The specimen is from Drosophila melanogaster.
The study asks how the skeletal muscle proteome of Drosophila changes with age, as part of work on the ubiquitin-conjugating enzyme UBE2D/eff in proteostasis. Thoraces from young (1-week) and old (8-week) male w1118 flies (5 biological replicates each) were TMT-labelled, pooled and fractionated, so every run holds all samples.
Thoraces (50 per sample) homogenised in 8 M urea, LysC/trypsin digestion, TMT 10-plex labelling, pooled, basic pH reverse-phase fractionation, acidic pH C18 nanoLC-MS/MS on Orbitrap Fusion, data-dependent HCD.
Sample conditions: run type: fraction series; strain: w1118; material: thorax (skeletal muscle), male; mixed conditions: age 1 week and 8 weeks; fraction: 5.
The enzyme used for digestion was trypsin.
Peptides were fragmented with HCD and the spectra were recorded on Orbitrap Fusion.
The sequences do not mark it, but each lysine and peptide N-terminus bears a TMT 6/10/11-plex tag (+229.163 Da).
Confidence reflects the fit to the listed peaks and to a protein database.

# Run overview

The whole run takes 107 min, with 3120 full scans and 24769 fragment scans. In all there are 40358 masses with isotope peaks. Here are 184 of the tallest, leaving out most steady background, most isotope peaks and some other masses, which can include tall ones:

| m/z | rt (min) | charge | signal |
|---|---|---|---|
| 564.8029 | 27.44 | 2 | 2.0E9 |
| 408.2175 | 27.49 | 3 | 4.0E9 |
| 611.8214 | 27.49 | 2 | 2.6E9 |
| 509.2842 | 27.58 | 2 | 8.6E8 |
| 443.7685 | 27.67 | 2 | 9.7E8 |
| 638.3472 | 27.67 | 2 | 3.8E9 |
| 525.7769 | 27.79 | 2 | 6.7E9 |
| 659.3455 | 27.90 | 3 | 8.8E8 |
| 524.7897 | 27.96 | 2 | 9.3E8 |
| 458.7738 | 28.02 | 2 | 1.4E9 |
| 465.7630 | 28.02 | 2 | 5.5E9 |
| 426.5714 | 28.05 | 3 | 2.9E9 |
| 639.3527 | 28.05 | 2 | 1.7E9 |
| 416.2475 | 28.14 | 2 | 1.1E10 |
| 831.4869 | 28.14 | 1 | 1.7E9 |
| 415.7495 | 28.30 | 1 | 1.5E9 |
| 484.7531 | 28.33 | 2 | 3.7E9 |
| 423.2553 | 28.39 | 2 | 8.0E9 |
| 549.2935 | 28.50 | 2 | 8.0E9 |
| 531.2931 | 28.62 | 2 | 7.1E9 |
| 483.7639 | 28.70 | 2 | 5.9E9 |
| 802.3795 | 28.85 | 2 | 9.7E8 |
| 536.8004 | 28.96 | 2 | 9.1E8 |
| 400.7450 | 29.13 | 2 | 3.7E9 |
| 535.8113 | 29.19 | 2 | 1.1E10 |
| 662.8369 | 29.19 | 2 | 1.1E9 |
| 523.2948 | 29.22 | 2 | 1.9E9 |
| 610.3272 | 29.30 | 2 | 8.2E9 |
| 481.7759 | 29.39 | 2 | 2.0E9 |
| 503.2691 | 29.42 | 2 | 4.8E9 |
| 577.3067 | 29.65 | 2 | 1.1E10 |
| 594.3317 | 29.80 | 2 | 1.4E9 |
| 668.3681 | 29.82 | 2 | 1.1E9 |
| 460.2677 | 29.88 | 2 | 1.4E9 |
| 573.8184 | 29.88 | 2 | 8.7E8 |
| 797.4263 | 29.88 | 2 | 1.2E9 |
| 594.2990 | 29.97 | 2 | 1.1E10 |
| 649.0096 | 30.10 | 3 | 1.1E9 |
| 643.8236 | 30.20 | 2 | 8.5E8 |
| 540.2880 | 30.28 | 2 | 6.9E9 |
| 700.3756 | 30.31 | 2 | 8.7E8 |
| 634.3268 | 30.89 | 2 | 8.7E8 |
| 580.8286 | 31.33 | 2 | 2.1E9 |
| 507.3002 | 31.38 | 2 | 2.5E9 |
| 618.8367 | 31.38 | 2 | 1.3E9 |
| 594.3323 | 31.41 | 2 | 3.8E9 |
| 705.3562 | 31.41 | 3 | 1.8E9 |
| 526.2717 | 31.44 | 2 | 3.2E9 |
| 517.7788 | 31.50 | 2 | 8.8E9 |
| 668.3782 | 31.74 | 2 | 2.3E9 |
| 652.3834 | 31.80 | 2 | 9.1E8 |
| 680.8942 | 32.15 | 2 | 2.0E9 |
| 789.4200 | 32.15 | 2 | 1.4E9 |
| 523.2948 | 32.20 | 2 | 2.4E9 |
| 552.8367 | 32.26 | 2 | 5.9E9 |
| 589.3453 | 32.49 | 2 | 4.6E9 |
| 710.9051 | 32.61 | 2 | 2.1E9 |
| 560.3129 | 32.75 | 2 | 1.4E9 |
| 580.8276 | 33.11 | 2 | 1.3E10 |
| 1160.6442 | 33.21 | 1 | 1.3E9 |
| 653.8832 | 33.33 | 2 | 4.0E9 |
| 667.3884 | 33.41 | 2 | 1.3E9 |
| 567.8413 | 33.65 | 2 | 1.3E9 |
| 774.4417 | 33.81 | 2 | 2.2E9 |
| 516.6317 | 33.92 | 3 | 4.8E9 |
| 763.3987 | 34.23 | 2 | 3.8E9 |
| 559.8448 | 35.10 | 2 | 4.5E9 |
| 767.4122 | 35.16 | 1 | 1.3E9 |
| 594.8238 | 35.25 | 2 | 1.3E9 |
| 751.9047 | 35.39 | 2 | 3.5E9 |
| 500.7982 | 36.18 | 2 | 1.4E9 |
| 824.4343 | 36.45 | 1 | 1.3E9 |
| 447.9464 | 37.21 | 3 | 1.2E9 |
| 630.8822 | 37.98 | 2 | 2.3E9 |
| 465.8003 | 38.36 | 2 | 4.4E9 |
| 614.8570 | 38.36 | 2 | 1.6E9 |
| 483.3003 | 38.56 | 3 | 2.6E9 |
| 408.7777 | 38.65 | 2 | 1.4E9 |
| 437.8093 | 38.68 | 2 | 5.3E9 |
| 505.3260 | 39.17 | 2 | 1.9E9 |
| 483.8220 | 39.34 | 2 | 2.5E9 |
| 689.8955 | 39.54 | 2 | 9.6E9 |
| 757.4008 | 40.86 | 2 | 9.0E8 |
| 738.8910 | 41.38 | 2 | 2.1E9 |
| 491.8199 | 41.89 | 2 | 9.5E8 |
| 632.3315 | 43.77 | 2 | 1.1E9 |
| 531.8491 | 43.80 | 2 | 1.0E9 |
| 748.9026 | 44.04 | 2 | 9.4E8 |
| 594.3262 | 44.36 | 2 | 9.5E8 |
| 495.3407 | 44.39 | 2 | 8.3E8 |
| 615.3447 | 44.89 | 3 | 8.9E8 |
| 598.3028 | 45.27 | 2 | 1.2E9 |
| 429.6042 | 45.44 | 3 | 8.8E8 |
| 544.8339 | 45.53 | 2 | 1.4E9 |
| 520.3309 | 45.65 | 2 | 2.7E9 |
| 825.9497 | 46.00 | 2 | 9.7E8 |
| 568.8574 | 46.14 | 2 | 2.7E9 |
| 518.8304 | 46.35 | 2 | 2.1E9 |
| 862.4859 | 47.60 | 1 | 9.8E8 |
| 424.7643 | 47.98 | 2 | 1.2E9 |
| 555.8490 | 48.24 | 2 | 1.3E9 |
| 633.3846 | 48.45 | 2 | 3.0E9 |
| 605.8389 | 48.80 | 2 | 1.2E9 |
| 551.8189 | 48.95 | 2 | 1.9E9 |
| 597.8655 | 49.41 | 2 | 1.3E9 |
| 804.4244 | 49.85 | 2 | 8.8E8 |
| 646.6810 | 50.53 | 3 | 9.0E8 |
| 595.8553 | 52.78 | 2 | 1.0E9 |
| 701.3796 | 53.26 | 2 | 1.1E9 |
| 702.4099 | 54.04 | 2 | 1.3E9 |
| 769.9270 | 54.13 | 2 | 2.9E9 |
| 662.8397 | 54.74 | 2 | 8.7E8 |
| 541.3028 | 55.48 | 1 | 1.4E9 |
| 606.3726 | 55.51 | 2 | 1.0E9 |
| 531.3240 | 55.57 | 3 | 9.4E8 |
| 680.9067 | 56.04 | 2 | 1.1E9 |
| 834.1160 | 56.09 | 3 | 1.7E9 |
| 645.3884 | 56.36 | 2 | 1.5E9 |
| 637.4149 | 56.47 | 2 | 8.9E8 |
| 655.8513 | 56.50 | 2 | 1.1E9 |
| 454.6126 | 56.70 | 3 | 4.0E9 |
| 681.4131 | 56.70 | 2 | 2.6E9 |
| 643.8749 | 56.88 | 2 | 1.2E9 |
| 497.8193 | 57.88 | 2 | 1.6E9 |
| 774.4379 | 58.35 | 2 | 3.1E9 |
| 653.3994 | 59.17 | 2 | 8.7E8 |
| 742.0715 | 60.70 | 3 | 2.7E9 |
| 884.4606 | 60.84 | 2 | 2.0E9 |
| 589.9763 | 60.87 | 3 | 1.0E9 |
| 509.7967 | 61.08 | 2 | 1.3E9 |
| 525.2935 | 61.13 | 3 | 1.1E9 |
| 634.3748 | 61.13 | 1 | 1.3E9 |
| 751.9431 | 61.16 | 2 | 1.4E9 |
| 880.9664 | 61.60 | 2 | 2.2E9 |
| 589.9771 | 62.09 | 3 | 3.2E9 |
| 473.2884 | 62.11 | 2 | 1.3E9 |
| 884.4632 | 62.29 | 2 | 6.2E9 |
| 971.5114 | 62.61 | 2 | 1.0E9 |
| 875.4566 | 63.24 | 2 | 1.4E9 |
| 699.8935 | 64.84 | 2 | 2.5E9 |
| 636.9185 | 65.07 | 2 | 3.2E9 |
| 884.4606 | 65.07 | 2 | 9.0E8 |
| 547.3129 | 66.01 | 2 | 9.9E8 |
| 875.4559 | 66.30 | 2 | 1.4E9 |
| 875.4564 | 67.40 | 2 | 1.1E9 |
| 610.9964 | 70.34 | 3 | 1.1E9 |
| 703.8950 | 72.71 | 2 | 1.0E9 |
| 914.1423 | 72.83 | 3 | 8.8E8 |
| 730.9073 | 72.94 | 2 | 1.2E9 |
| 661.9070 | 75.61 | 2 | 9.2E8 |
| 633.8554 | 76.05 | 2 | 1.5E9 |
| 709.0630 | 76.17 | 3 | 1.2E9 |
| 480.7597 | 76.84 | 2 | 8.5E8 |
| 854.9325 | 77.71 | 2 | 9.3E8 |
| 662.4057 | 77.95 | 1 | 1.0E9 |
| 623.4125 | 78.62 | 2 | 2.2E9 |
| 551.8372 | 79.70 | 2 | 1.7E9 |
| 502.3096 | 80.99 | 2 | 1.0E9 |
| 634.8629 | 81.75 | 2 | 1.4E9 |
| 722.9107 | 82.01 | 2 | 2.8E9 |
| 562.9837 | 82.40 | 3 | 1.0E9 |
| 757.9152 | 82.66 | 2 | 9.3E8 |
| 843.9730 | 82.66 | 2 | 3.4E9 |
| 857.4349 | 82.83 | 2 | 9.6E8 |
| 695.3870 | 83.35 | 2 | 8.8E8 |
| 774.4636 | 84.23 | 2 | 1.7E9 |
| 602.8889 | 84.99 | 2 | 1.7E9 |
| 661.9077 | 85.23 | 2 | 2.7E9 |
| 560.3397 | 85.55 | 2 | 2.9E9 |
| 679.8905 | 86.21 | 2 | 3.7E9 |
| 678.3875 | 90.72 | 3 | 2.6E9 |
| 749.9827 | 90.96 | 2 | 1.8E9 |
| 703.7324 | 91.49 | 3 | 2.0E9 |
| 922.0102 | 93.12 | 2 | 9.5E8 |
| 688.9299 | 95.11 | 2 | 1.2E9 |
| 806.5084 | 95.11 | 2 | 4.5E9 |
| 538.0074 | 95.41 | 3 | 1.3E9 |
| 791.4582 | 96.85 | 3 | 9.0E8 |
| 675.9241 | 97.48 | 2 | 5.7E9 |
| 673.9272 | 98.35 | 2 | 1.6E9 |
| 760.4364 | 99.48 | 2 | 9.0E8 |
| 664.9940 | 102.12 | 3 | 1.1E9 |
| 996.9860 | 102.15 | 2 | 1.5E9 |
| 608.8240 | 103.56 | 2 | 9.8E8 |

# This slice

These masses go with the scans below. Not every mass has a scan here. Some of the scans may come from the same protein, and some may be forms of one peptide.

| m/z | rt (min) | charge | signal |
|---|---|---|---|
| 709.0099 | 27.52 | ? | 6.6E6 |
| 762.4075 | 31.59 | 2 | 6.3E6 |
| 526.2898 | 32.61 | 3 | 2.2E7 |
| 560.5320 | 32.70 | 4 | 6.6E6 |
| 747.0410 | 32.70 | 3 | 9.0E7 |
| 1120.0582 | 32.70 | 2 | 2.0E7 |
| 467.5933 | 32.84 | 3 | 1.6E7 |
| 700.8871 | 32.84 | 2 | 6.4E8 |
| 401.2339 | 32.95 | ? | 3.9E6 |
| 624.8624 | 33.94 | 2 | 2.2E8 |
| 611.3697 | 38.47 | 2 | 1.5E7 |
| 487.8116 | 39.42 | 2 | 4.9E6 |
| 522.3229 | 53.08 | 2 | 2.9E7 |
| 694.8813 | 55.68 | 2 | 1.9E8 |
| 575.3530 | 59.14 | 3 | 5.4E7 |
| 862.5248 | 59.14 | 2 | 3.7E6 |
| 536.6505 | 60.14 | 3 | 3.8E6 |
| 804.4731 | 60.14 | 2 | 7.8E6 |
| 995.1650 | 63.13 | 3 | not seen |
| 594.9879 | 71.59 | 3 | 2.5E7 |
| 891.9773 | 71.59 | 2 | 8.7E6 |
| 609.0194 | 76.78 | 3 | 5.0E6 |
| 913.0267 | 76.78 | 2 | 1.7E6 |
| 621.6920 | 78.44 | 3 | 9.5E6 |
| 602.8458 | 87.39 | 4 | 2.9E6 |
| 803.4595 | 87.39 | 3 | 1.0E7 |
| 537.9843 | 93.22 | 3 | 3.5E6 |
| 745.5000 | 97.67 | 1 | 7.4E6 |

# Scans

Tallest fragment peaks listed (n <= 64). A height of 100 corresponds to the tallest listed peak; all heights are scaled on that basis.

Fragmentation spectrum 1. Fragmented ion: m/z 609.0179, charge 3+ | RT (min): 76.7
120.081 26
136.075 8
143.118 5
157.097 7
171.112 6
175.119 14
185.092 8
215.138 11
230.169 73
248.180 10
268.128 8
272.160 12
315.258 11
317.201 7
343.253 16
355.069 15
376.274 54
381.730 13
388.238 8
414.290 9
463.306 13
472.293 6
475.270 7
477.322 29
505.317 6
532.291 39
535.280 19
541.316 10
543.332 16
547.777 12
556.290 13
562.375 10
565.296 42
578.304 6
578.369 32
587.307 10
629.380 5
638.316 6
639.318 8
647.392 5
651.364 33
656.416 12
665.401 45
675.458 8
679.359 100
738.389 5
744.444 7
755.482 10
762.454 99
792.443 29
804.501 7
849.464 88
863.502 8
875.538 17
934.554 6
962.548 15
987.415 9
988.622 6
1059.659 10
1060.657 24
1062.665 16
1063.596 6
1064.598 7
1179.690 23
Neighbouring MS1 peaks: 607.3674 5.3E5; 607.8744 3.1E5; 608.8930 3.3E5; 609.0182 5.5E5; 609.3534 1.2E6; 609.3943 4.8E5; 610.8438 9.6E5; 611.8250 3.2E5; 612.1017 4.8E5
Annotated peaks:
y1 +K: 376.274
y2 +T: 477.322
y3 +T: 578.369
y4 +S: 665.401
y5 +P: 762.454
y5++: 381.730
y6 +T: 863.502
b1 +S: 317.201
b2 +A: 388.238
b3 +S: 475.270
b4 +G: 532.291
b5 +F: 679.359
b6 +I: 792.443
b7 +G: 849.464
b8 +L: 962.548
b9 +T: 1063.596
y4-H2O: 647.392
y5-H2O: 744.444
a5: 651.364
a8: 934.554
int IG-CO: 143.118
int PS-CO: 157.097
int IG: 171.112
int PS: 185.092
int LT: 215.138
int GLT: 272.160
Imm-F: 120.081
tag ion: 230.169
b9 M+1: 1064.598
Possible peptides:
  SASGFIGLTPSTTK	firm, 99%

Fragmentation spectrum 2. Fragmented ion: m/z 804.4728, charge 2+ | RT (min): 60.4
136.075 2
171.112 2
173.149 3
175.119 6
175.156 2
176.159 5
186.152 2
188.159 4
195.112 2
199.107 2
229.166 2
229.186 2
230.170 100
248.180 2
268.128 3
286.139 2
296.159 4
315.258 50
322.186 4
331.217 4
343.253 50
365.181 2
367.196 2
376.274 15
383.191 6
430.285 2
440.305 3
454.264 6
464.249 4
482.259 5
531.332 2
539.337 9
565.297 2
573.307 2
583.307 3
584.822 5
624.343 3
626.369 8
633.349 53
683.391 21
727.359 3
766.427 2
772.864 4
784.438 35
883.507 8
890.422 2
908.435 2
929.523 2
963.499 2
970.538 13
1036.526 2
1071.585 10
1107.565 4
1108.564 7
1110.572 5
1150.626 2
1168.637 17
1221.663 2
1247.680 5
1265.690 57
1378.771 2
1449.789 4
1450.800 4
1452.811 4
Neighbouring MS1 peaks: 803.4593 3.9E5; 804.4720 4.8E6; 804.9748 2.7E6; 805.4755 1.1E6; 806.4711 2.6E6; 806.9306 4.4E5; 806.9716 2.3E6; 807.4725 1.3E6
Annotated peaks:
y1 +K: 376.274
y2 +Y: 539.337
y3 +S: 626.369
y4 +G: 683.391
y5 +T: 784.438
y6 +V: 883.507
y7 +S: 970.538
y8 +T: 1071.585
y9 +P: 1168.637
y9++: 584.822
y10 +P: 1265.690
y10++: 633.349
b1 +I: 343.253
b2 +P: 440.305
y5-H2O: 766.427
y9-H2O: 1150.626
y10-H2O: 1247.680
y10-H2O++: 624.343
a1: 315.258
int PT-CO: 171.112
int PP: 195.112
int PT: 199.107
int PTS-H2O: 268.128
int PTS: 286.139
int PPT: 296.159
int PPTS: 383.191
int PPTSV: 482.259
int PPTSVT: 583.307
Imm-Y: 136.075
tag ion: 230.170
Possible peptides:
  IPPTSVTGSYK	firm, 99%

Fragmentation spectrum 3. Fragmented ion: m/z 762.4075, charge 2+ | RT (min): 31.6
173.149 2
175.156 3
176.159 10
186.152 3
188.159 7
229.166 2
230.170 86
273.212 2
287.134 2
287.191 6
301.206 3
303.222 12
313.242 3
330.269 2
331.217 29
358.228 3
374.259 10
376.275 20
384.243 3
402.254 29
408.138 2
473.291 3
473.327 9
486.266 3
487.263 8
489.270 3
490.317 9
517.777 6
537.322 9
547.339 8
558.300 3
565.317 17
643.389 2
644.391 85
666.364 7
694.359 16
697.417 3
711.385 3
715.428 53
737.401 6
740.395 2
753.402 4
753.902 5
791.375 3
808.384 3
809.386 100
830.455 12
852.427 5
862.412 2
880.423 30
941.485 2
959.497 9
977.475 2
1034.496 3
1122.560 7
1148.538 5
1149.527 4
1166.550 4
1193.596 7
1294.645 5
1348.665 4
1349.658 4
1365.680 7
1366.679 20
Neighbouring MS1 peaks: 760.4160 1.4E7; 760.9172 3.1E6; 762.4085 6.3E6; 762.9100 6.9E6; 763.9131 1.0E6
Annotated peaks:
y1 +K: 376.275
y2 +N: 490.317
y3 +G: 547.339
y4 +P: 644.391
y5 +A: 715.428
y6 +D: 830.455
y7 +E: 959.497
y8 +Y: 1122.560
y9 +A: 1193.596
b1 +T: 331.217
b2 +A: 402.254
b3 +Y: 565.317
b4 +E: 694.359
b5 +D: 809.386
b6 +A: 880.423
b7 +P: 977.475
b8 +G: 1034.496
b9 +N: 1148.538
y2-NH3: 473.291
y7-H2O: 941.485
b2-H2O: 384.243
b5-H2O: 791.375
b6-H2O: 862.412
a1: 303.222
a2: 374.259
a3: 537.322
a4: 666.364
a6: 852.427
p-H2O++: 753.402
int YED: 408.138
tag ion: 230.170
p-H2O++ M+1: 753.902
Possible peptides:
  TAYEDAPGNK	firm, 99%

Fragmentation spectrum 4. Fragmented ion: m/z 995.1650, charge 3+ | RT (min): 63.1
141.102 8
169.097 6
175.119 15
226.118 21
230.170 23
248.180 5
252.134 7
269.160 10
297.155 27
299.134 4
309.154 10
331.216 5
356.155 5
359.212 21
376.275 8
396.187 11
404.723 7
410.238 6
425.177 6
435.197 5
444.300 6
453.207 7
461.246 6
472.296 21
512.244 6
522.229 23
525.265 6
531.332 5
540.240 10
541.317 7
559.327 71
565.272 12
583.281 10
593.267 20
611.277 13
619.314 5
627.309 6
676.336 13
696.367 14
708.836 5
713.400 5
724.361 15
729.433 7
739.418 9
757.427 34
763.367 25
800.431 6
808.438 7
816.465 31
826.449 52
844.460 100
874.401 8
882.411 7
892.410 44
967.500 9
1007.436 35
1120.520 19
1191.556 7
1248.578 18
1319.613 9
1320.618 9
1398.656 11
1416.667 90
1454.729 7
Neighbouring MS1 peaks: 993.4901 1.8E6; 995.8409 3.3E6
Annotated peaks:
y1 +R: 175.119
y4 +SAQ: 461.246
y6 +GT: 619.314
y7 +G: 676.336
y8 +S: 763.367
y9 +E: 892.410
y10 +D: 1007.436
y11 +I: 1120.520
y12 +A: 1191.556
y13 +G: 1248.578
y14 +A: 1319.613
y15 +P: 1416.667
y15++: 708.836
b1 +E: 359.212
b2 +L: 472.296
b3 +S: 559.327
b5 +PT: 757.427
b6 +S: 844.460
b14: 1454.729
y9-H2O: 874.401
y15-H2O: 1398.656
b3-H2O: 541.317
b5-H2O: 739.418
b6-H2O: 826.449
a1: 331.216
a2: 444.300
a3: 531.332
a5: 729.433
a6: 816.465
int PA-CO: 141.102
int PA: 169.097
int PAG: 226.118
int PPG: 252.134
int PAGA: 297.155
int PGGS: 299.134
int PPGG: 309.154
int PGGSG: 356.155
int PPGGS: 396.187
int PAGAI: 410.238
int PPGGSG: 453.207
int PAGAID: 525.265
tag ion: 230.170
y14 M+1: 1320.618
Possible peptides:
  ELSPTSPPGGSGSALPAGAIDESGGTSAQR	firm, 99%

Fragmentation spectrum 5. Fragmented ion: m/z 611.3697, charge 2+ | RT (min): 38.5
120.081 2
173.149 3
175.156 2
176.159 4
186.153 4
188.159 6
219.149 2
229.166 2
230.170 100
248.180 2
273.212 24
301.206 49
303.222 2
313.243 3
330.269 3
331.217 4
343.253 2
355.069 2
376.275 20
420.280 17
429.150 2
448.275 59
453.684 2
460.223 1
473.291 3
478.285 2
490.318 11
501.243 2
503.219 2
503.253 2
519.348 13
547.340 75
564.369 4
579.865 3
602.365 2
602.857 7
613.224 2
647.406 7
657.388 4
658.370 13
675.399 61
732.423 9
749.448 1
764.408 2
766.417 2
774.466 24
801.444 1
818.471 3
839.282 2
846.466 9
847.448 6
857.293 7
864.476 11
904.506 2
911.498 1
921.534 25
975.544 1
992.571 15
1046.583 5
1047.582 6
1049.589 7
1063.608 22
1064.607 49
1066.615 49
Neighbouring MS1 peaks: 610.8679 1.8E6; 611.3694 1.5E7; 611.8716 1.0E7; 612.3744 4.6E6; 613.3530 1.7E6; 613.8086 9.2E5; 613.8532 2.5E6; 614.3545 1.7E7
Annotated peaks:
y1 +K: 376.275
y2 +N: 490.318
y5 +VQG: 774.466
y6 +F: 921.534
b1 +A: 301.206
b2 +F: 448.275
b3 +V: 547.340
b4 +Q: 675.399
b5 +G: 732.423
b6 +N: 846.466
y2-NH3: 473.291
y6-NH3: 904.506
b4-H2O: 657.388
b4-NH3: 658.370
a1: 273.212
a2: 420.280
a3: 519.348
a4: 647.406
a6: 818.471
p-H2O++: 602.365
p-NH3++: 602.857
Imm-F: 120.081
tag ion: 230.170
Possible peptides:
  AFVQGNK	firm, 99%

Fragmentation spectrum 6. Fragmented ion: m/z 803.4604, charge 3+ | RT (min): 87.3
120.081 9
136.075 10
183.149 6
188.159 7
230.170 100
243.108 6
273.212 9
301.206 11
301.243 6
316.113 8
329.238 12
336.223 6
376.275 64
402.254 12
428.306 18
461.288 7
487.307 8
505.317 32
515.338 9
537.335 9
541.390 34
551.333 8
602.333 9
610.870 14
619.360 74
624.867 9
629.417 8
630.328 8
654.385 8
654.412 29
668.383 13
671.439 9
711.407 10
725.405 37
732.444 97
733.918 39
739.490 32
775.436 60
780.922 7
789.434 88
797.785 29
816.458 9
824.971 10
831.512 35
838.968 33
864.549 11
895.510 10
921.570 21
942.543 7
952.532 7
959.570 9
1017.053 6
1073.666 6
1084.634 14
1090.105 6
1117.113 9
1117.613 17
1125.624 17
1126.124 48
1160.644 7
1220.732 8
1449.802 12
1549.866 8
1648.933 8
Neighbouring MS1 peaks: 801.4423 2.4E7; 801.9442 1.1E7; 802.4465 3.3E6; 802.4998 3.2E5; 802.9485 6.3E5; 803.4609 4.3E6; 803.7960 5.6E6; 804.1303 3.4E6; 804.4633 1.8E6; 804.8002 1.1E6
Annotated peaks:
y1 +K: 376.275
y2 +E: 505.317
y3 +N: 619.360
y4 +L: 732.444
y5 +V: 831.512
y6 +Q: 959.570
y8 +SN: 1160.644
b1 +A: 301.206
b2 +T: 402.254
b3 +I: 515.338
b4 +R: 671.439
b4++: 336.223
b8++: 551.333
b9++ +F: 624.867
b10++ +S: 668.383
b11 +N: 1449.802
b11++: 725.405
b12++ +Q: 789.434
b13++ +V: 838.968
b14++ +L: 895.510
b15++ +N: 952.532
b16++ +E: 1017.053
y2-H2O: 487.307
y3-NH3: 602.333
y6-NH3: 942.543
b4-NH3: 654.412
b6-NH3: 864.549
b7-NH3: 921.570
b7-NH3++: 461.288
b8-NH3: 1084.634
b12-NH3++: 780.922
a1: 273.212
p-NH3+++: 797.785
int NQ: 243.108
Imm-F: 120.081
Imm-Y: 136.075
tag ion: 230.170
Possible peptides:
  ATIRPIGYFSNQVLNEK	firm, 99%

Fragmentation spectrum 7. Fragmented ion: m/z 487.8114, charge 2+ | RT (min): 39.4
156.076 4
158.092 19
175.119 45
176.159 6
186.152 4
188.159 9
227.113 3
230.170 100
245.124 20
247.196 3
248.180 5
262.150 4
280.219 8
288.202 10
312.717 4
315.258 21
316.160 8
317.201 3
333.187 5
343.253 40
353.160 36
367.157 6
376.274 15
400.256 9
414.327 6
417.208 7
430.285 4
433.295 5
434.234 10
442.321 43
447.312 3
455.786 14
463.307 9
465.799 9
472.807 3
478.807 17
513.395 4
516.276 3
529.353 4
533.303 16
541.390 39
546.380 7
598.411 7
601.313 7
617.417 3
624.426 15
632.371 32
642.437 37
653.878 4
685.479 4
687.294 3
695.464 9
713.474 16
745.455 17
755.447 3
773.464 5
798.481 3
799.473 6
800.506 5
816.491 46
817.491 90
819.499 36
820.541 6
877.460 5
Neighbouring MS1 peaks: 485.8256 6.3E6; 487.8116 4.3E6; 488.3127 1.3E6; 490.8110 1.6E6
Annotated peaks:
y1 +R: 175.119
y2 +S: 262.150
y3 +A: 333.187
y4 +T: 434.234
y5 +V: 533.303
y6 +V: 632.371
b1 +L: 343.253
b2 +V: 442.321
b3 +V: 541.390
b4 +T: 642.437
b5 +A: 713.474
b6 +S: 800.506
y1-NH3: 158.092
y2-NH3: 245.124
y3-NH3: 316.160
y4-NH3: 417.208
y5-NH3: 516.276
b4-H2O: 624.426
b5-H2O: 695.464
a1: 315.258
a2: 414.327
a3: 513.395
a5: 685.479
p-H2O++: 478.807
tag ion: 230.170
Possible peptides:
  LVVTASR	firm, 99%

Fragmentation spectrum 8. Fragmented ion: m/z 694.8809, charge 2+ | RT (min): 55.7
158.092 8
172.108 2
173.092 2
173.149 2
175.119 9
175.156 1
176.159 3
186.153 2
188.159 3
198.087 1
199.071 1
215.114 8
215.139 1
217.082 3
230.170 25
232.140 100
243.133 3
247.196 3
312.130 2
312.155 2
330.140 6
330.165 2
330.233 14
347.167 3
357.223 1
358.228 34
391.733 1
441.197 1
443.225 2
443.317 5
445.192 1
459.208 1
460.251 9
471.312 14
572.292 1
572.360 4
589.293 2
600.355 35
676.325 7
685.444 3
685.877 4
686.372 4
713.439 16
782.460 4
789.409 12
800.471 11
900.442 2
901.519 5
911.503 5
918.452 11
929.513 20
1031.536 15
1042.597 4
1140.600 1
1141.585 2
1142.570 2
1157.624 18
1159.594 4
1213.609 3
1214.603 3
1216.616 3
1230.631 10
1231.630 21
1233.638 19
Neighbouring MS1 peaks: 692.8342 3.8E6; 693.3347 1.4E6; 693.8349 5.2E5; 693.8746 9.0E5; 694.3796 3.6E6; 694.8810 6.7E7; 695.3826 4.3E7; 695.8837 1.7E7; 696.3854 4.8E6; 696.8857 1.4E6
Annotated peaks:
y1 +R: 175.119
y2 +G: 232.140
y3 +D: 347.167
y4 +I: 460.251
y5 +E: 589.293
y6 +S: 676.325
y7 +I: 789.409
y8 +E: 918.452
y9 +I: 1031.536
b1 +Q: 358.228
b2 +I: 471.312
b3 +E: 600.355
b4 +I: 713.439
b5 +S: 800.471
b6 +E: 929.513
b7 +I: 1042.597
b8 +D: 1157.624
y1-NH3: 158.092
y2-NH3: 215.114
y3-NH3: 330.140
y4-NH3: 443.225
y8-H2O: 900.442
b5-H2O: 782.460
b6-H2O: 911.503
b8-NH3: 1140.600
a1: 330.233
a2: 443.317
a3: 572.360
a4: 685.444
a6: 901.519
p-H2O++: 685.877
p-NH3++: 686.372
int SE-H2O: 199.071
int IE-CO: 215.139
int SE: 217.082
int IE: 243.133
int EIS-H2O: 312.155
int EIS: 330.165
int SEID: 445.192
int EISE: 459.208
tag ion: 230.170
Possible peptides:
  QIEISEIDGR	firm, 99%

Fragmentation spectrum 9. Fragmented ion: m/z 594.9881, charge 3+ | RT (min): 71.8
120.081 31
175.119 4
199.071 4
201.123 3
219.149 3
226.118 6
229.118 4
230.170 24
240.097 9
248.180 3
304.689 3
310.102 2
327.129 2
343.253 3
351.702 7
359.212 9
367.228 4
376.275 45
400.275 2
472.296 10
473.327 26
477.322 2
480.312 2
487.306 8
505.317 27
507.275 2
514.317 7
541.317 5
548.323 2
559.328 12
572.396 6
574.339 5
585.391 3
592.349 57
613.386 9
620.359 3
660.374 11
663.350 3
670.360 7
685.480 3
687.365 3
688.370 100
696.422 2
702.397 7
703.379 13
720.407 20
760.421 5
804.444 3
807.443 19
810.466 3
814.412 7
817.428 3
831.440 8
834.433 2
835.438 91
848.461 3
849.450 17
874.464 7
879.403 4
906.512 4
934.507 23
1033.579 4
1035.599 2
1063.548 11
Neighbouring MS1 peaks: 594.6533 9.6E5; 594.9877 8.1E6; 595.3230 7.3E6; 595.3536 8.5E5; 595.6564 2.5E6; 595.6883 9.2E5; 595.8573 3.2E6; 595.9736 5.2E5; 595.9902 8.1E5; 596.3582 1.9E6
Annotated peaks:
y1 +K: 376.275
y2 +E: 505.317
y3 +S: 592.349
y4 +Q: 720.407
y5 +E: 849.450
b1 +E: 359.212
b2 +L: 472.296
b3 +S: 559.328
b4 +E: 688.370
b5 +F: 835.438
b6 +V: 934.507
b7 +E: 1063.548
y2-H2O: 487.306
y3-H2O: 574.339
y4-H2O: 702.397
y4-NH3: 703.379
y4-H2O++: 351.702
y5-H2O: 831.440
b3-H2O: 541.317
b4-H2O: 670.360
b5-H2O: 817.428
a4: 660.374
a5: 807.443
a6: 906.512
int LS: 201.123
int VE: 229.118
Imm-F: 120.081
tag ion: 230.170
Possible peptides:
  ELSEFVEQSEK	firm, 99%

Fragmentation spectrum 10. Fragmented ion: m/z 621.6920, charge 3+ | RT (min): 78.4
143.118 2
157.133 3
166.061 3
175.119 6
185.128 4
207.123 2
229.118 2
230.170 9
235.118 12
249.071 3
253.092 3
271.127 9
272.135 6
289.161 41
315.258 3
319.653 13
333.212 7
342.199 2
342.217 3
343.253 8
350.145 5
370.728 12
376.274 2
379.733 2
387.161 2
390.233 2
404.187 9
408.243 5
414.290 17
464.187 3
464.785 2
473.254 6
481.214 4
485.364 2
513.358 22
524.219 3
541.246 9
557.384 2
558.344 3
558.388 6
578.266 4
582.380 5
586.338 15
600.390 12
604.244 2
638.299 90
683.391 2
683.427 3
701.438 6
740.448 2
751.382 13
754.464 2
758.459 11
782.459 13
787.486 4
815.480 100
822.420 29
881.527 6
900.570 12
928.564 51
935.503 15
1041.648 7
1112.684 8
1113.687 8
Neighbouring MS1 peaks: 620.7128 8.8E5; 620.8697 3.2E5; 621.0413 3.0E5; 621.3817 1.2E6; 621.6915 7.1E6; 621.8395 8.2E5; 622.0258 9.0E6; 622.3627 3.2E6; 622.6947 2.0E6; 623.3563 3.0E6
Annotated peaks:
y1 +R: 175.119
y2 +N: 289.161
y3 +D: 404.187
y4 +H: 541.246
y4++: 271.127
y5 +P: 638.299
y5++: 319.653
y6 +I: 751.382
y7 +A: 822.420
y8 +I: 935.503
b1 +L: 343.253
b2 +A: 414.290
b3 +V: 513.358
b4 +S: 600.390
b5 +T: 701.438
b6 +G: 758.459
b7 +G: 815.480
b8 +I: 928.564
b9 +I: 1041.648
b10 +A: 1112.684
y2-NH3: 272.135
y3-NH3: 387.161
y4-NH3: 524.219
b4-H2O: 582.380
b5-H2O: 683.427
b6-H2O: 740.448
a1: 315.258
a3: 485.364
a7: 787.486
a8: 900.570
int IA-CO: 157.133
int IA: 185.128
int PH-CO: 207.123
int PH: 235.118
int HD: 253.092
int PHD: 350.145
int PHDN: 464.187
tag ion: 230.170
b10 M+1: 1113.687
Possible peptides:
  LAVSTGGIIAIPHDNR	firm, 99%

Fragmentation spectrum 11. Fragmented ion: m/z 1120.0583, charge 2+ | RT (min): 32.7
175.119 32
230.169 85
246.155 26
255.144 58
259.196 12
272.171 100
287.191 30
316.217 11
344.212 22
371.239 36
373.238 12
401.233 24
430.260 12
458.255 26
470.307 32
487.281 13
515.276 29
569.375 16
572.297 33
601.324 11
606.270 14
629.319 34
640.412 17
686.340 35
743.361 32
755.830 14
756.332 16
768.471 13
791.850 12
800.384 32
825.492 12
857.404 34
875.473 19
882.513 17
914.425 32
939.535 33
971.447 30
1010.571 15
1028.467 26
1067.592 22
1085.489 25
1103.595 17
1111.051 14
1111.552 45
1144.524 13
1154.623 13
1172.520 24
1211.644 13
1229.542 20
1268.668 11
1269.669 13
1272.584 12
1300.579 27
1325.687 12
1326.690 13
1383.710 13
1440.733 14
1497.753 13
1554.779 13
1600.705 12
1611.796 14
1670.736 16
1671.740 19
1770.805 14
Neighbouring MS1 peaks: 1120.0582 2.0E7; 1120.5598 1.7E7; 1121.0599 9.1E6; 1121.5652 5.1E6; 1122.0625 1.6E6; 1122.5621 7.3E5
Annotated peaks:
y1 +R: 175.119
y2 +P: 272.171
y3 +V: 371.239
y4 +V: 470.307
y5 +V: 569.375
y6 +A: 640.412
y8 +GA: 768.471
y9 +G: 825.492
y10 +G: 882.513
y11 +G: 939.535
y12 +A: 1010.571
y13 +G: 1067.592
y14 +S: 1154.623
y15 +G: 1211.644
y16 +G: 1268.668
y17 +G: 1325.687
b1 +G: 287.191
b2 +G: 344.212
b3 +G: 401.233
b4 +G: 458.255
b5 +G: 515.276
b6 +G: 572.297
b7 +G: 629.319
b8 +G: 686.340
b9 +G: 743.361
b10 +G: 800.384
b11 +G: 857.404
b12 +G: 914.425
b13 +G: 971.447
b14 +G: 1028.467
b15 +G: 1085.489
b16 +S: 1172.520
b17 +G: 1229.542
b18 +A: 1300.579
b24: 1670.736
y2-NH3: 255.144
a1: 259.196
a2: 316.217
a3: 373.238
a4: 430.260
a5: 487.281
a7: 601.324
a16: 1144.524
a18: 1272.584
p-H2O++: 1111.051
p-NH3++: 1111.552
tag ion: 230.169
y16 M+1: 1269.669
y17 M+1: 1326.690
b24 M+1: 1671.740
Possible peptides:
  GGGGGGGGGGGGGGGSGAGGGGAAVVVPR	firm, 99%

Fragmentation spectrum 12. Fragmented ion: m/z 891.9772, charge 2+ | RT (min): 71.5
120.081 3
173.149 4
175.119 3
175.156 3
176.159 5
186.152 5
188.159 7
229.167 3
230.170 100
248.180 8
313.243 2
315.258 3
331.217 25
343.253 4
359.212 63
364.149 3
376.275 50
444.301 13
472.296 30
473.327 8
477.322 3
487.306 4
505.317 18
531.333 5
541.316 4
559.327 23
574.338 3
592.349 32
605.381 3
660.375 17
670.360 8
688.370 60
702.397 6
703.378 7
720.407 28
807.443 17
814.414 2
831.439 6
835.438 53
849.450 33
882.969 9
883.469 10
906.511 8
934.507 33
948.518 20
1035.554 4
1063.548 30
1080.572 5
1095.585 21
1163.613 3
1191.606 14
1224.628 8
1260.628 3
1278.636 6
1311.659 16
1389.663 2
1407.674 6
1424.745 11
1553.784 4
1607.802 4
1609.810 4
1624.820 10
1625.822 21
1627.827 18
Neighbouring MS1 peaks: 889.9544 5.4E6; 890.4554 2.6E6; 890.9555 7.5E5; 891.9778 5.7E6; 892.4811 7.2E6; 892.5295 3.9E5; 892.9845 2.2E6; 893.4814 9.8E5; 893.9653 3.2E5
Same neutral mass as scan 9, at another charge and at about the same time. Recurring here: scan 9's b5, b6, b7, y1, y2, y3, y4 and y5.
Annotated peaks:
y1 +K: 376.275
y2 +E: 505.317
y3 +S: 592.349
y4 +Q: 720.407
y5 +E: 849.450
y6 +V: 948.518
y7 +F: 1095.585
y8 +E: 1224.628
y9 +S: 1311.659
y10 +L: 1424.745
b1 +E: 359.212
b2 +L: 472.296
b3 +S: 559.327
b4 +E: 688.370
b5 +F: 835.438
b6 +V: 934.507
b7 +E: 1063.548
b8 +Q: 1191.606
b9 +S: 1278.636
b10 +E: 1407.674
y2-H2O: 487.306
y3-H2O: 574.338
y4-H2O: 702.397
y4-NH3: 703.378
y5-H2O: 831.439
b3-H2O: 541.316
b4-H2O: 670.360
b9-H2O: 1260.628
b10-H2O: 1389.663
a1: 331.217
a2: 444.301
a3: 531.333
a4: 660.375
a5: 807.443
a6: 906.511
a7: 1035.554
a8: 1163.613
p-H2O++: 882.969
p-NH3++: 883.469
int SEF: 364.149
Imm-F: 120.081
tag ion: 230.170
Possible peptides:
  ELSEFVEQSEK	firm, 99%

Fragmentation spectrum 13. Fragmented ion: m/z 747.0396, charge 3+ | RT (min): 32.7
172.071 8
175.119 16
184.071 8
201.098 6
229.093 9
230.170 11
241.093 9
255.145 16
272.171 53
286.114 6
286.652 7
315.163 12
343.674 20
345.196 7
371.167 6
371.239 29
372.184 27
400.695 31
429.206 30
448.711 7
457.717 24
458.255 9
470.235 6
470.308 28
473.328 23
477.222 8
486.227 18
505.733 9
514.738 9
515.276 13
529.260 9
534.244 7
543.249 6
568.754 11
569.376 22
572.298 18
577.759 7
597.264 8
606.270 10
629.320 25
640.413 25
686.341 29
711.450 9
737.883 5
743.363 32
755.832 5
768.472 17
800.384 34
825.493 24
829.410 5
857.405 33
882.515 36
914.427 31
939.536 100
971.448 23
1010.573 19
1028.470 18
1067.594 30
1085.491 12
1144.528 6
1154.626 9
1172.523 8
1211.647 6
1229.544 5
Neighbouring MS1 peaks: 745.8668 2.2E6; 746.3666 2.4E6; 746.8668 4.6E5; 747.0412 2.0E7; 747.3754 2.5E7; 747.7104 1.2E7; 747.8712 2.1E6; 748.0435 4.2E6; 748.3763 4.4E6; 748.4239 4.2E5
The same neutral mass as scan 11, in a different charge state and at about the same time. Shared peaks include scan 11's y8, y9, y10, y11, y12, y13, y14 and y15.
Annotated peaks:
y1 +R: 175.119
y2 +P: 272.171
y3 +V: 371.239
y4 +V: 470.308
y5 +V: 569.376
y6 +A: 640.413
y7 +A: 711.450
y8 +G: 768.472
y9 +G: 825.493
y10 +G: 882.515
y11 +G: 939.536
y12 +A: 1010.573
y13 +G: 1067.594
y14 +S: 1154.626
y15 +G: 1211.647
b4: 458.255
b5 +G: 515.276
b6 +G: 572.298
b7 +G: 629.320
b8 +G: 686.341
b9 +G: 743.363
b10 +G: 800.384
b11 +G: 857.405
b12 +G: 914.427
b13 +G: 971.448
b14 +G: 1028.470
b15 +G: 1085.491
b16 +S: 1172.523
b17 +G: 1229.544
y2-NH3: 255.145
a11: 829.410
a16: 1144.528
int GGG: 172.071
int GGGG: 229.093
tag ion: 230.170
Possible peptides:
  GGGGGGGGGGGGGGGSGAGGGGAAVVVPR	firm, 99%

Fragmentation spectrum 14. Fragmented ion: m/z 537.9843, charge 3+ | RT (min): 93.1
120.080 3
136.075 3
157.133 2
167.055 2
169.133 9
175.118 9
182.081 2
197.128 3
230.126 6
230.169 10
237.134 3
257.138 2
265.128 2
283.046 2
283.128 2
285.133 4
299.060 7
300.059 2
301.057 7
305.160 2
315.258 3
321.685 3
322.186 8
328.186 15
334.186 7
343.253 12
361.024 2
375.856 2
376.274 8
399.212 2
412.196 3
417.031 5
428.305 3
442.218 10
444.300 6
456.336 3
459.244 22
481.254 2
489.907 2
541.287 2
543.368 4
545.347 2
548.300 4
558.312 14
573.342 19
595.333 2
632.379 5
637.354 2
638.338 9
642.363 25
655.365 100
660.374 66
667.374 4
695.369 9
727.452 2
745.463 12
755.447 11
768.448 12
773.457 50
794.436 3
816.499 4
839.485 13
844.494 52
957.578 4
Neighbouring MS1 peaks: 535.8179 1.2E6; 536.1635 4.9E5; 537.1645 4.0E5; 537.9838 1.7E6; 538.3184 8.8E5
Annotated peaks:
y1 +R: 175.118
y2 +F: 322.186
y3 +H: 459.244
y3++: 230.126
y4 +V: 558.312
y5 +P: 655.365
y5++: 328.186
y6 +L: 768.448
y7 +A: 839.485
b1 +I: 343.253
b2 +T: 444.300
b3 +E: 573.342
b4 +S: 660.374
b5 +L: 773.457
b6 +A: 844.494
b7 +L: 957.578
y2-NH3: 305.160
y3-NH3: 442.218
y4-NH3: 541.287
y5-NH3: 638.338
b4-H2O: 642.363
b5-H2O: 755.447
a1: 315.258
a3: 545.347
a4: 632.379
a5: 745.463
a6: 816.499
int PV-CO: 169.133
int PV: 197.128
int VH: 237.134
int HF-CO: 257.138
int HF: 285.133
int PVH: 334.186
int PVHF: 481.254
Imm-F: 120.080
tag ion: 230.169
Possible peptides:
  ITESLALPVHFR	firm, 99%

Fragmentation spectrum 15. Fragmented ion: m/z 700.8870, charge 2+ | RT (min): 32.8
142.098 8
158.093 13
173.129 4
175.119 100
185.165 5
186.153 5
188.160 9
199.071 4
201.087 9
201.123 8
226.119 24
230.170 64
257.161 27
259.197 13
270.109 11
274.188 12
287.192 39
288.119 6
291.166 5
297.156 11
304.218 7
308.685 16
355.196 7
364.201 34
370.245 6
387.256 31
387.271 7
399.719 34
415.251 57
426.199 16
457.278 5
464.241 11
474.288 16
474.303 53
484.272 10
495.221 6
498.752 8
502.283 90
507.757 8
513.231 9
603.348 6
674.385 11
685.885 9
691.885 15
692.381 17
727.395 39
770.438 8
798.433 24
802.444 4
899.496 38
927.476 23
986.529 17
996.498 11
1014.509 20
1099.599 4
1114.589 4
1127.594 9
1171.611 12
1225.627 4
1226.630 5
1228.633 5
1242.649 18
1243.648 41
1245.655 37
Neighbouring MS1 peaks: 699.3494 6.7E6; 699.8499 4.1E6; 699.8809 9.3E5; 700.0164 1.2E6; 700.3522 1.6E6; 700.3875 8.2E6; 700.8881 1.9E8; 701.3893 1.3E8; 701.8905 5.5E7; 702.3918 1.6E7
Annotated peaks:
y1 +R: 175.119
y2 +V: 274.188
y3 +L: 387.271
y4 +S: 474.303
y5 +E: 603.348
y6 +A: 674.385
y7 +Q: 802.444
y8 +P: 899.496
y9 +S: 986.529
y10 +Q: 1114.589
b1 +G: 287.192
b2 +Q: 415.251
b3 +S: 502.283
b5 +PQ: 727.395
b6 +A: 798.433
b7 +E: 927.476
b8 +S: 1014.509
b9 +L: 1127.594
y1-NH3: 158.093
y2-NH3: 257.161
y3-NH3: 370.245
y4-NH3: 457.278
b3-H2O: 484.272
b8-H2O: 996.498
a1: 259.197
a2: 387.256
a3: 474.288
a6: 770.438
a9: 1099.599
p-H2O++: 691.885
p-NH3++: 692.381
int SL-CO: 173.129
int AE: 201.087
int SL: 201.123
int PQ: 226.119
int AES-H2O: 270.109
int AES: 288.119
int PQA: 297.156
int PQAE: 426.199
int PQAES: 513.231
tag ion: 230.170
Possible peptides:
  GQSPQAESLVR	firm, 99%

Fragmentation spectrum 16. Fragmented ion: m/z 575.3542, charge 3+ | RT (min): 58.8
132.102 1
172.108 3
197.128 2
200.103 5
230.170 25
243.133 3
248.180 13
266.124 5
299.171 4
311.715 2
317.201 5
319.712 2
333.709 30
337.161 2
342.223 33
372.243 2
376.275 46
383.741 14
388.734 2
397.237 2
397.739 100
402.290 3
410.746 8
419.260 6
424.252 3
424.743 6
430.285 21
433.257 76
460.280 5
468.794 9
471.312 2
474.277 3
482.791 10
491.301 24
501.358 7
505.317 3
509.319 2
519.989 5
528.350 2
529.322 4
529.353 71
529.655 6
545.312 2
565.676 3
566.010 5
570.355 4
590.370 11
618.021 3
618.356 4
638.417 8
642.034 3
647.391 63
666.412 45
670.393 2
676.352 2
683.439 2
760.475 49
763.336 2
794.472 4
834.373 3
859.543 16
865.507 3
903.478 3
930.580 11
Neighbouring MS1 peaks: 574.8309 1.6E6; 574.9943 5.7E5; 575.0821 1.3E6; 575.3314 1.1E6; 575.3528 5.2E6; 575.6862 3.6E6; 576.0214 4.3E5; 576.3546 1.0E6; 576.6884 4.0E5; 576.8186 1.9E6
Annotated peaks:
y1 +K: 376.275
y2 +D: 491.301
y3 +V: 590.370
y4 +G: 647.391
y5 +L: 760.475
y6 +V: 859.543
y7 +A: 930.580
b1 +S: 317.201
b2 +L: 430.285
b3 +V: 529.353
b4 +H: 666.412
b4++: 333.709
b5 +Q: 794.472
b5++: 397.739
b6 +A: 865.507
b6++: 433.257
b7++ +V: 482.791
y2-NH3: 474.277
b5-H2O++: 388.734
b6-H2O++: 424.252
b6-NH3++: 424.743
a2: 402.290
a3: 501.358
a4: 638.417
int QA-CO: 172.108
int QA: 200.103
int HQ: 266.124
int QAV: 299.171
int HQA: 337.161
tag ion: 230.170
Possible peptides:
  SLVHQAVLGVDK	firm, 99%

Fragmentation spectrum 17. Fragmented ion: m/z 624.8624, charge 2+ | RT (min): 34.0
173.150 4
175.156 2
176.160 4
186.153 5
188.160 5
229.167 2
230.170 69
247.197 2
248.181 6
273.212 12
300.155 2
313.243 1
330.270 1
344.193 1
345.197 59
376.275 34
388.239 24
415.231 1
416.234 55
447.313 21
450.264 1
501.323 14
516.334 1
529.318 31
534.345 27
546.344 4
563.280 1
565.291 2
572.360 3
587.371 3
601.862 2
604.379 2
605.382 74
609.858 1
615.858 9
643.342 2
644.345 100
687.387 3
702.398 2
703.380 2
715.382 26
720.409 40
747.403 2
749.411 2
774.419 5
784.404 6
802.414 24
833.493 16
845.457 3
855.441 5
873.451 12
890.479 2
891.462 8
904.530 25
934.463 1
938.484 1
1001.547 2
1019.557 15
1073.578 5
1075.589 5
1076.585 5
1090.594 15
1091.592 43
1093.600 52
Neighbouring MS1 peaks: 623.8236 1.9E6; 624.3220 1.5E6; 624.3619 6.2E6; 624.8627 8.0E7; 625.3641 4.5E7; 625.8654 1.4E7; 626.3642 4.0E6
Annotated peaks:
y1 +K: 376.275
y2 +A: 447.313
y3 +S: 534.345
y4 +A: 605.382
y5 +D: 720.409
y6 +I: 833.493
y7 +A: 904.530
b1 +D: 345.197
b2 +A: 416.234
b3 +I: 529.318
b4 +D: 644.345
b5 +A: 715.382
b6 +S: 802.414
b7 +A: 873.451
y3-H2O: 516.334
y4-H2O: 587.371
y5-H2O: 702.398
y5-NH3: 703.380
b6-H2O: 784.404
b7-H2O: 855.441
a2: 388.239
a3: 501.323
a5: 687.387
a6: 774.419
a7: 845.457
p-H2O++: 615.858
int AID: 300.155
tag ion: 230.170
Possible peptides:
  DAIDASAK	firm, 99%

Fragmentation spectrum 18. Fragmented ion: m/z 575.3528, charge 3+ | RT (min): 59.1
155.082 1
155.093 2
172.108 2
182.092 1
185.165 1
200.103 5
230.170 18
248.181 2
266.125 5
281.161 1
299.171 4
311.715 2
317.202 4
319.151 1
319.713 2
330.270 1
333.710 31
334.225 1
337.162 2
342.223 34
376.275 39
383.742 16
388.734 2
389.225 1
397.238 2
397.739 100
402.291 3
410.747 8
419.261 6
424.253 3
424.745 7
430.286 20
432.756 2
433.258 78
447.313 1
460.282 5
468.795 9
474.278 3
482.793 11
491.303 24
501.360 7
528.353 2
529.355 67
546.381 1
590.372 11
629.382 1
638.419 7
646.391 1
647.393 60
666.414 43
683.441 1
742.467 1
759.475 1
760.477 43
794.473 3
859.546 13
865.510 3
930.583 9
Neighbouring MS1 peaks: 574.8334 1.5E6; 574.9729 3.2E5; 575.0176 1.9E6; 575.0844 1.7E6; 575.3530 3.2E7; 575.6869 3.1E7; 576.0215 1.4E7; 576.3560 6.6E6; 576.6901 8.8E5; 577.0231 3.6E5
The same precursor as scan 16 and at about the same time. Recurring here: scan 16's b7++, y1, y2, y3, y4, y5, y6 and y7.
Annotated peaks:
y1 +K: 376.275
y2 +D: 491.303
y3 +V: 590.372
y4 +G: 647.393
y5 +L: 760.477
y6 +V: 859.546
y7 +A: 930.583
b1 +S: 317.202
b2 +L: 430.286
b3 +V: 529.355
b4 +H: 666.414
b4++: 333.710
b5 +Q: 794.473
b5++: 397.739
b6 +A: 865.510
b6++: 433.258
b7++ +V: 482.793
y2-NH3: 474.278
y4-H2O: 629.382
y5-H2O: 742.467
b5-H2O++: 388.734
b5-NH3++: 389.225
b6-H2O++: 424.253
b6-NH3++: 424.745
a2: 402.291
a3: 501.360
a4: 638.419
int QA-CO: 172.108
int QA: 200.103
int HQ: 266.125
int QAV: 299.171
int HQA: 337.162
tag ion: 230.170
Possible peptides:
  SLVHQAVLGVDK	firm, 99%

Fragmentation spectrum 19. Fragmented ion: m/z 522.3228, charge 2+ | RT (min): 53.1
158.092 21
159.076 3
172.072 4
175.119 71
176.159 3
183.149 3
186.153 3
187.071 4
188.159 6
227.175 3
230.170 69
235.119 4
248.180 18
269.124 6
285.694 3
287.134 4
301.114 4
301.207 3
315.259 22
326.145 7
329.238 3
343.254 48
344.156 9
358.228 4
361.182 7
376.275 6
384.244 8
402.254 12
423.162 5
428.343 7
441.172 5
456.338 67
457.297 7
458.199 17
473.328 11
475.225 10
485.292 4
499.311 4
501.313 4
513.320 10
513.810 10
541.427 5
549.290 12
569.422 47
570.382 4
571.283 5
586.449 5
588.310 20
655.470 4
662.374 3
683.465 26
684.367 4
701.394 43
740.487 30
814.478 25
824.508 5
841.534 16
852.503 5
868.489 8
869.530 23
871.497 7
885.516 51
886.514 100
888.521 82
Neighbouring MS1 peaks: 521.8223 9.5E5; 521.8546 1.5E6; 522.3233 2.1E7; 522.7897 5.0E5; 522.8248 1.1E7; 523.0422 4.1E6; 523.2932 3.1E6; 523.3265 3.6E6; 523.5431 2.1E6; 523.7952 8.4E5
Annotated peaks:
y1 +R: 175.119
y3 +GE: 361.182
y4 +N: 475.225
y5 +L: 588.310
y6 +L: 701.394
b1 +L: 343.254
b2 +L: 456.338
b3 +L: 569.422
b4 +N: 683.465
b5 +G: 740.487
b6 +E: 869.530
y1-NH3: 158.092
y2-NH3: 287.134
y3-NH3: 344.156
y4-NH3: 458.199
y5-NH3: 571.283
y6-NH3: 684.367
b6-NH3: 852.503
a1: 315.259
a2: 428.343
a3: 541.427
a4: 655.470
a6: 841.534
p-H2O++: 513.320
p-NH3++: 513.810
int GE-CO: 159.076
int NG: 172.072
int GE: 187.071
int LL: 227.175
int NGE: 301.114
tag ion: 230.170
Possible peptides:
  LLLNGER	firm, 99%

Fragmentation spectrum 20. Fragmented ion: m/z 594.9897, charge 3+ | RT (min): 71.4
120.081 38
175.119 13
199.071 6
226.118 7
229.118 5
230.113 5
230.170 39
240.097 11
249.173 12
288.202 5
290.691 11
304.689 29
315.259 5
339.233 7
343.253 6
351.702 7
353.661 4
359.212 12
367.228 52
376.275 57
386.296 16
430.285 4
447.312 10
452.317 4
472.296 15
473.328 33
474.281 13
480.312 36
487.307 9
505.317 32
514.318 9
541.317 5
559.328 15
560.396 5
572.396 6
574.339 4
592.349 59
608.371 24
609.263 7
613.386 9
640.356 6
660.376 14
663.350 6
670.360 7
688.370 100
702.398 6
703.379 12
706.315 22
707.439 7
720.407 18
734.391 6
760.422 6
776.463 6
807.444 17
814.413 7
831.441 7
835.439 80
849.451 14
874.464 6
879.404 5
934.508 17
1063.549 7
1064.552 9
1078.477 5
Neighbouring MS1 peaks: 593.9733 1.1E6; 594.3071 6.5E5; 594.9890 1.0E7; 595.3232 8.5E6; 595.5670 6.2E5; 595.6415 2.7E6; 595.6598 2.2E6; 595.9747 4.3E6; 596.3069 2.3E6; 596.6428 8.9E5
The same precursor as scan 9 and at about the same time. The peaks in common include scan 9's b5, b6, b7, y1, y2, y3, y4 and y5.
Annotated peaks:
y1 +K: 376.275
y2 +E: 505.317
y3 +S: 592.349
y4 +Q: 720.407
y5 +E: 849.451
b1 +E: 359.212
b2 +L: 472.296
b3 +S: 559.328
b4 +E: 688.370
b5 +F: 835.439
b6 +V: 934.508
b7 +E: 1063.549
y2-H2O: 487.307
y3-H2O: 574.339
y4-H2O: 702.398
y4-NH3: 703.379
y4-H2O++: 351.702
y5-H2O: 831.441
b3-H2O: 541.317
b4-H2O: 670.360
a4: 660.376
a5: 807.444
int VE: 229.118
Imm-F: 120.081
tag ion: 230.170
b7 M+1: 1064.552
Possible peptides:
  ELSEFVEQSEK	firm, 99%

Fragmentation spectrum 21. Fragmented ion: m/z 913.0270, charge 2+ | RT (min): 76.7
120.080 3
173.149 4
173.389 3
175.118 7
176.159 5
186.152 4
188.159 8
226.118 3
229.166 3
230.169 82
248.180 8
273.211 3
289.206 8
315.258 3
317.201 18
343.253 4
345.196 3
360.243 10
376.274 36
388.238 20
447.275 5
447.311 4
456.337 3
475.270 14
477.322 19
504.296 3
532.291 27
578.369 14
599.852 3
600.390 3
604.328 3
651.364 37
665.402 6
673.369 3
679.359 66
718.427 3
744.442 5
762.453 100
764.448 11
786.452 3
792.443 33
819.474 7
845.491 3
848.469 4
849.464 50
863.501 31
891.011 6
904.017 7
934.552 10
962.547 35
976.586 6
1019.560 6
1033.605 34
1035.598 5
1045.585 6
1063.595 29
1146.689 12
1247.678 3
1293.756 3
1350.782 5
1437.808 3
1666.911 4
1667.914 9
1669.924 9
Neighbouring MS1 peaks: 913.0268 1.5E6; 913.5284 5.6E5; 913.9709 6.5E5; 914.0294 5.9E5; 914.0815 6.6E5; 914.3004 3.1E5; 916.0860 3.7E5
Same neutral mass as scan 1, in a different charge state and at about the same time. Shared peaks include scan 1's b8, b9, y1, y2, y3, y4, y5 and y6.
Annotated peaks:
y1 +K: 376.274
y2 +T: 477.322
y3 +T: 578.369
y4 +S: 665.402
y5 +P: 762.453
y6 +T: 863.501
y7 +L: 976.586
y8 +G: 1033.605
y9 +I: 1146.689
y10 +F: 1293.756
y11 +G: 1350.782
y12 +S: 1437.808
b1 +S: 317.201
b2 +A: 388.238
b3 +S: 475.270
b4 +G: 532.291
b5 +F: 679.359
b6 +I: 792.443
b7 +G: 849.464
b8 +L: 962.547
b9 +T: 1063.595
b11 +PS: 1247.678
y5-H2O: 744.442
y6-H2O: 845.491
b9-H2O: 1045.585
a1: 289.206
a2: 360.243
a3: 447.275
a4: 504.296
a5: 651.364
a6: 764.448
a8: 934.552
a9: 1035.598
p-H2O++: 904.017
Imm-F: 120.080
tag ion: 230.169
Possible peptides:
  SASGFIGLTPSTTK	firm, 99%

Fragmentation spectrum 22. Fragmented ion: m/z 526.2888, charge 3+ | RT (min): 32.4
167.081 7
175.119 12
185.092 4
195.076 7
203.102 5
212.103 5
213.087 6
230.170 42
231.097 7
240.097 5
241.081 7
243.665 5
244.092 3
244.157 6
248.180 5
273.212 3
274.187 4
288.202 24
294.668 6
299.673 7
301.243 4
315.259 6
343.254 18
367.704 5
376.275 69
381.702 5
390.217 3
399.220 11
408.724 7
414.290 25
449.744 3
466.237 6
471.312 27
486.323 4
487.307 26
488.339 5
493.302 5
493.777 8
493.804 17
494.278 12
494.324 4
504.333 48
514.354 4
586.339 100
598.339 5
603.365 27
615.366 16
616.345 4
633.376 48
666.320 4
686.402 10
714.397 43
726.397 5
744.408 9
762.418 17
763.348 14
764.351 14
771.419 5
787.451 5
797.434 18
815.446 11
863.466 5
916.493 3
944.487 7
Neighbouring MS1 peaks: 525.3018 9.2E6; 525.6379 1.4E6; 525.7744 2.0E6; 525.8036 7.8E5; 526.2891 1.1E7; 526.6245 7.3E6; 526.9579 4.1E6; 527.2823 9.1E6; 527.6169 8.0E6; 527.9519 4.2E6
Annotated peaks:
y1 +K: 376.275
y2 +Q: 504.333
y3 +E: 633.376
y4 +E: 762.418
y5 +T: 863.466
b1 +L: 343.254
b2 +A: 414.290
b3 +G: 471.312
b4 +D: 586.339
b5 +Q: 714.397
b6 +T: 815.446
b7 +E: 944.487
y2-H2O: 486.323
y2-NH3: 487.307
y2-NH3++: 244.157
y3-H2O: 615.366
y3-NH3: 616.345
y4-H2O: 744.408
b6-H2O: 797.434
a1: 315.259
a5: 686.402
a6: 787.451
a7: 916.493
int TE-CO: 203.102
int TE-H2O: 213.087
int TE: 231.097
int DQ: 244.092
tag ion: 230.170
Possible peptides:
  LAGDQTEEQK	firm, 99%

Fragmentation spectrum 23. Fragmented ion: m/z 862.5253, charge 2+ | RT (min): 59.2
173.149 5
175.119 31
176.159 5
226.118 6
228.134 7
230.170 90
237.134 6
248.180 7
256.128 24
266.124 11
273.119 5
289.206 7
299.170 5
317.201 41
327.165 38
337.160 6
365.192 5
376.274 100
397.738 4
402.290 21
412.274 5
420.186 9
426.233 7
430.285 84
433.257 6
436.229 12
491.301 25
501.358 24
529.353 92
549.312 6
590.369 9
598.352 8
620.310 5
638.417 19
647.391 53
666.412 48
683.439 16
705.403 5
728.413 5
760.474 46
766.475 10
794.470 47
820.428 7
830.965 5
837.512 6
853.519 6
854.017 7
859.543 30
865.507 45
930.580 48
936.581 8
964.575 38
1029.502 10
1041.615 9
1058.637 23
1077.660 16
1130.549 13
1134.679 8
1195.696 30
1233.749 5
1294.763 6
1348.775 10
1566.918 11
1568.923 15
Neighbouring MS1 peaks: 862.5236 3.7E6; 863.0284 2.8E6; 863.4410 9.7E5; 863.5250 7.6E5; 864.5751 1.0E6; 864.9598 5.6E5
Same neutral mass as scan 18, in a different charge state and at about the same time. The peaks in common include that scan's b6++, y1, y2, y3, y4, y5, y6 and y7.
Annotated peaks:
y1 +K: 376.274
y2 +D: 491.301
y3 +V: 590.369
y4 +G: 647.391
y5 +L: 760.474
y6 +V: 859.543
y7 +A: 930.580
y8 +Q: 1058.637
y9 +H: 1195.696
y9++: 598.352
y10 +V: 1294.763
b1 +S: 317.201
b2 +L: 430.285
b3 +V: 529.353
b4 +H: 666.412
b5 +Q: 794.470
b6 +A: 865.507
b6++: 433.257
b7 +V: 964.575
b8 +L: 1077.660
b9 +G: 1134.679
b10 +V: 1233.749
b11 +D: 1348.775
y8-NH3: 1041.615
b2-H2O: 412.274
a1: 289.206
a2: 402.290
a3: 501.358
a4: 638.417
a5: 766.475
a6: 837.512
a7: 936.581
p-H2O++: 853.519
p-NH3++: 854.017
int VH: 237.134
int HQ: 266.124
int QAV: 299.170
int HQA: 337.160
int VHQ: 365.192
int VHQA: 436.229
tag ion: 230.170
Possible peptides:
  SLVHQAVLGVDK	firm, 99%

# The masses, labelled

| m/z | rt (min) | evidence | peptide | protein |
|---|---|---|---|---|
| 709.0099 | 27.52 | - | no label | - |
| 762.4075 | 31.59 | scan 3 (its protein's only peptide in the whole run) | TAYEDAPGNK | EG:BACR7A4.9 (rests on one peptide) |
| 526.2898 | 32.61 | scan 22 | LAGDQTEEQK | betaCOP |
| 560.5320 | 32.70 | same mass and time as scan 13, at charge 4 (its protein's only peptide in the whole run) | GGGGGGGGGGGGGGGSGAGGGGAAVVVPR | Cpr49Ab (rests on one peptide) |
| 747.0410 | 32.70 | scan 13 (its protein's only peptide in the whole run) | GGGGGGGGGGGGGGGSGAGGGGAAVVVPR | Cpr49Ab (rests on one peptide) |
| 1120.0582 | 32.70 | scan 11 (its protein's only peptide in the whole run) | GGGGGGGGGGGGGGGSGAGGGGAAVVVPR | Cpr49Ab (rests on one peptide) |
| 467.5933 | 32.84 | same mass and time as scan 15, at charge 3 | GQSPQAESLVR | Vinc |
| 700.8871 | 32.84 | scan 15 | GQSPQAESLVR | Vinc |
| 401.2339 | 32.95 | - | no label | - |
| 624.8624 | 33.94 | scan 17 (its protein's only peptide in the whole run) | DAIDASAK | RE12410p (Q7JW48) (rests on one peptide) |
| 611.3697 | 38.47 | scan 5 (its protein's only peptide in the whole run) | AFVQGNK | FXNA-like protease (Q4U2G8) (rests on one peptide) |
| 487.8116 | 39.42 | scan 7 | LVVTASR | Wdr37 |
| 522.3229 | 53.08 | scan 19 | LLLNGER | betaCOP |
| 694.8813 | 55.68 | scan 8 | QIEISEIDGR | LamC |
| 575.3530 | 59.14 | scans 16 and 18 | SLVHQAVLGVDK | Vinc |
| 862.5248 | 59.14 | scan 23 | SLVHQAVLGVDK | Vinc |
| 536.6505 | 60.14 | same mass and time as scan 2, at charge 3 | IPPTSVTGSYK | Mcr |
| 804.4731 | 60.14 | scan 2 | IPPTSVTGSYK | Mcr |
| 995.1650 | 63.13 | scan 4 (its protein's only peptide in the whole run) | ELSPTSPPGGSGSALPAGAIDESGGTSAQR | Ork1 (rests on one peptide) |
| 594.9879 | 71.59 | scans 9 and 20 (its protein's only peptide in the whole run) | ELSEFVEQSEK | Ugt35A1 (rests on one peptide) |
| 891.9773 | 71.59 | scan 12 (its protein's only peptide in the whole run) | ELSEFVEQSEK | Ugt35A1 (rests on one peptide) |
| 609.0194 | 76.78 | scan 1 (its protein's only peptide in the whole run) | SASGFIGLTPSTTK | Glycerol kinase 5 (Q9VZV9) (rests on one peptide) |
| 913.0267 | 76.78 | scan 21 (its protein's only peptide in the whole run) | SASGFIGLTPSTTK | Glycerol kinase 5 (Q9VZV9) (rests on one peptide) |
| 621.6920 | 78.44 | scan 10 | LAVSTGGIIAIPHDNR | Wdr37 |
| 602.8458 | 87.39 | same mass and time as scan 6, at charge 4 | ATIRPIGYFSNQVLNEK | Mcr |
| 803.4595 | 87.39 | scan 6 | ATIRPIGYFSNQVLNEK | Mcr |
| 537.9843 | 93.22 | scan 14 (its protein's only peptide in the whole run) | ITESLALPVHFR | Phosphatidylinositol-glycan biosynthesis class X protein (F3YDB9) (rests on one peptide) |
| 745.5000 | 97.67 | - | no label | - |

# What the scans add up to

- Scans 2 and 6: 2 peptides of LD23292p (Mcr, Q9VLT3). These scans cover residues 191-201 and 369-385 of its 1760 residues.
- Scans 7 and 10: 2 peptides of WD repeat-containing protein 37 (Wdr37, Q9VE73). These scans cover residues 334-340 and 410-425 of its 487 residues.
- Scans 15, 16, 18 and 23: 2 peptides of Vinculin (Vinc, O46037). These scans cover residues 343-353 and 364-375 of its 961 residues.
- Scans 19 and 22: 2 peptides of Coatomer subunit beta (betaCOP, P45437). These scans cover residues 46-52 and 492-501 of its 964 residues.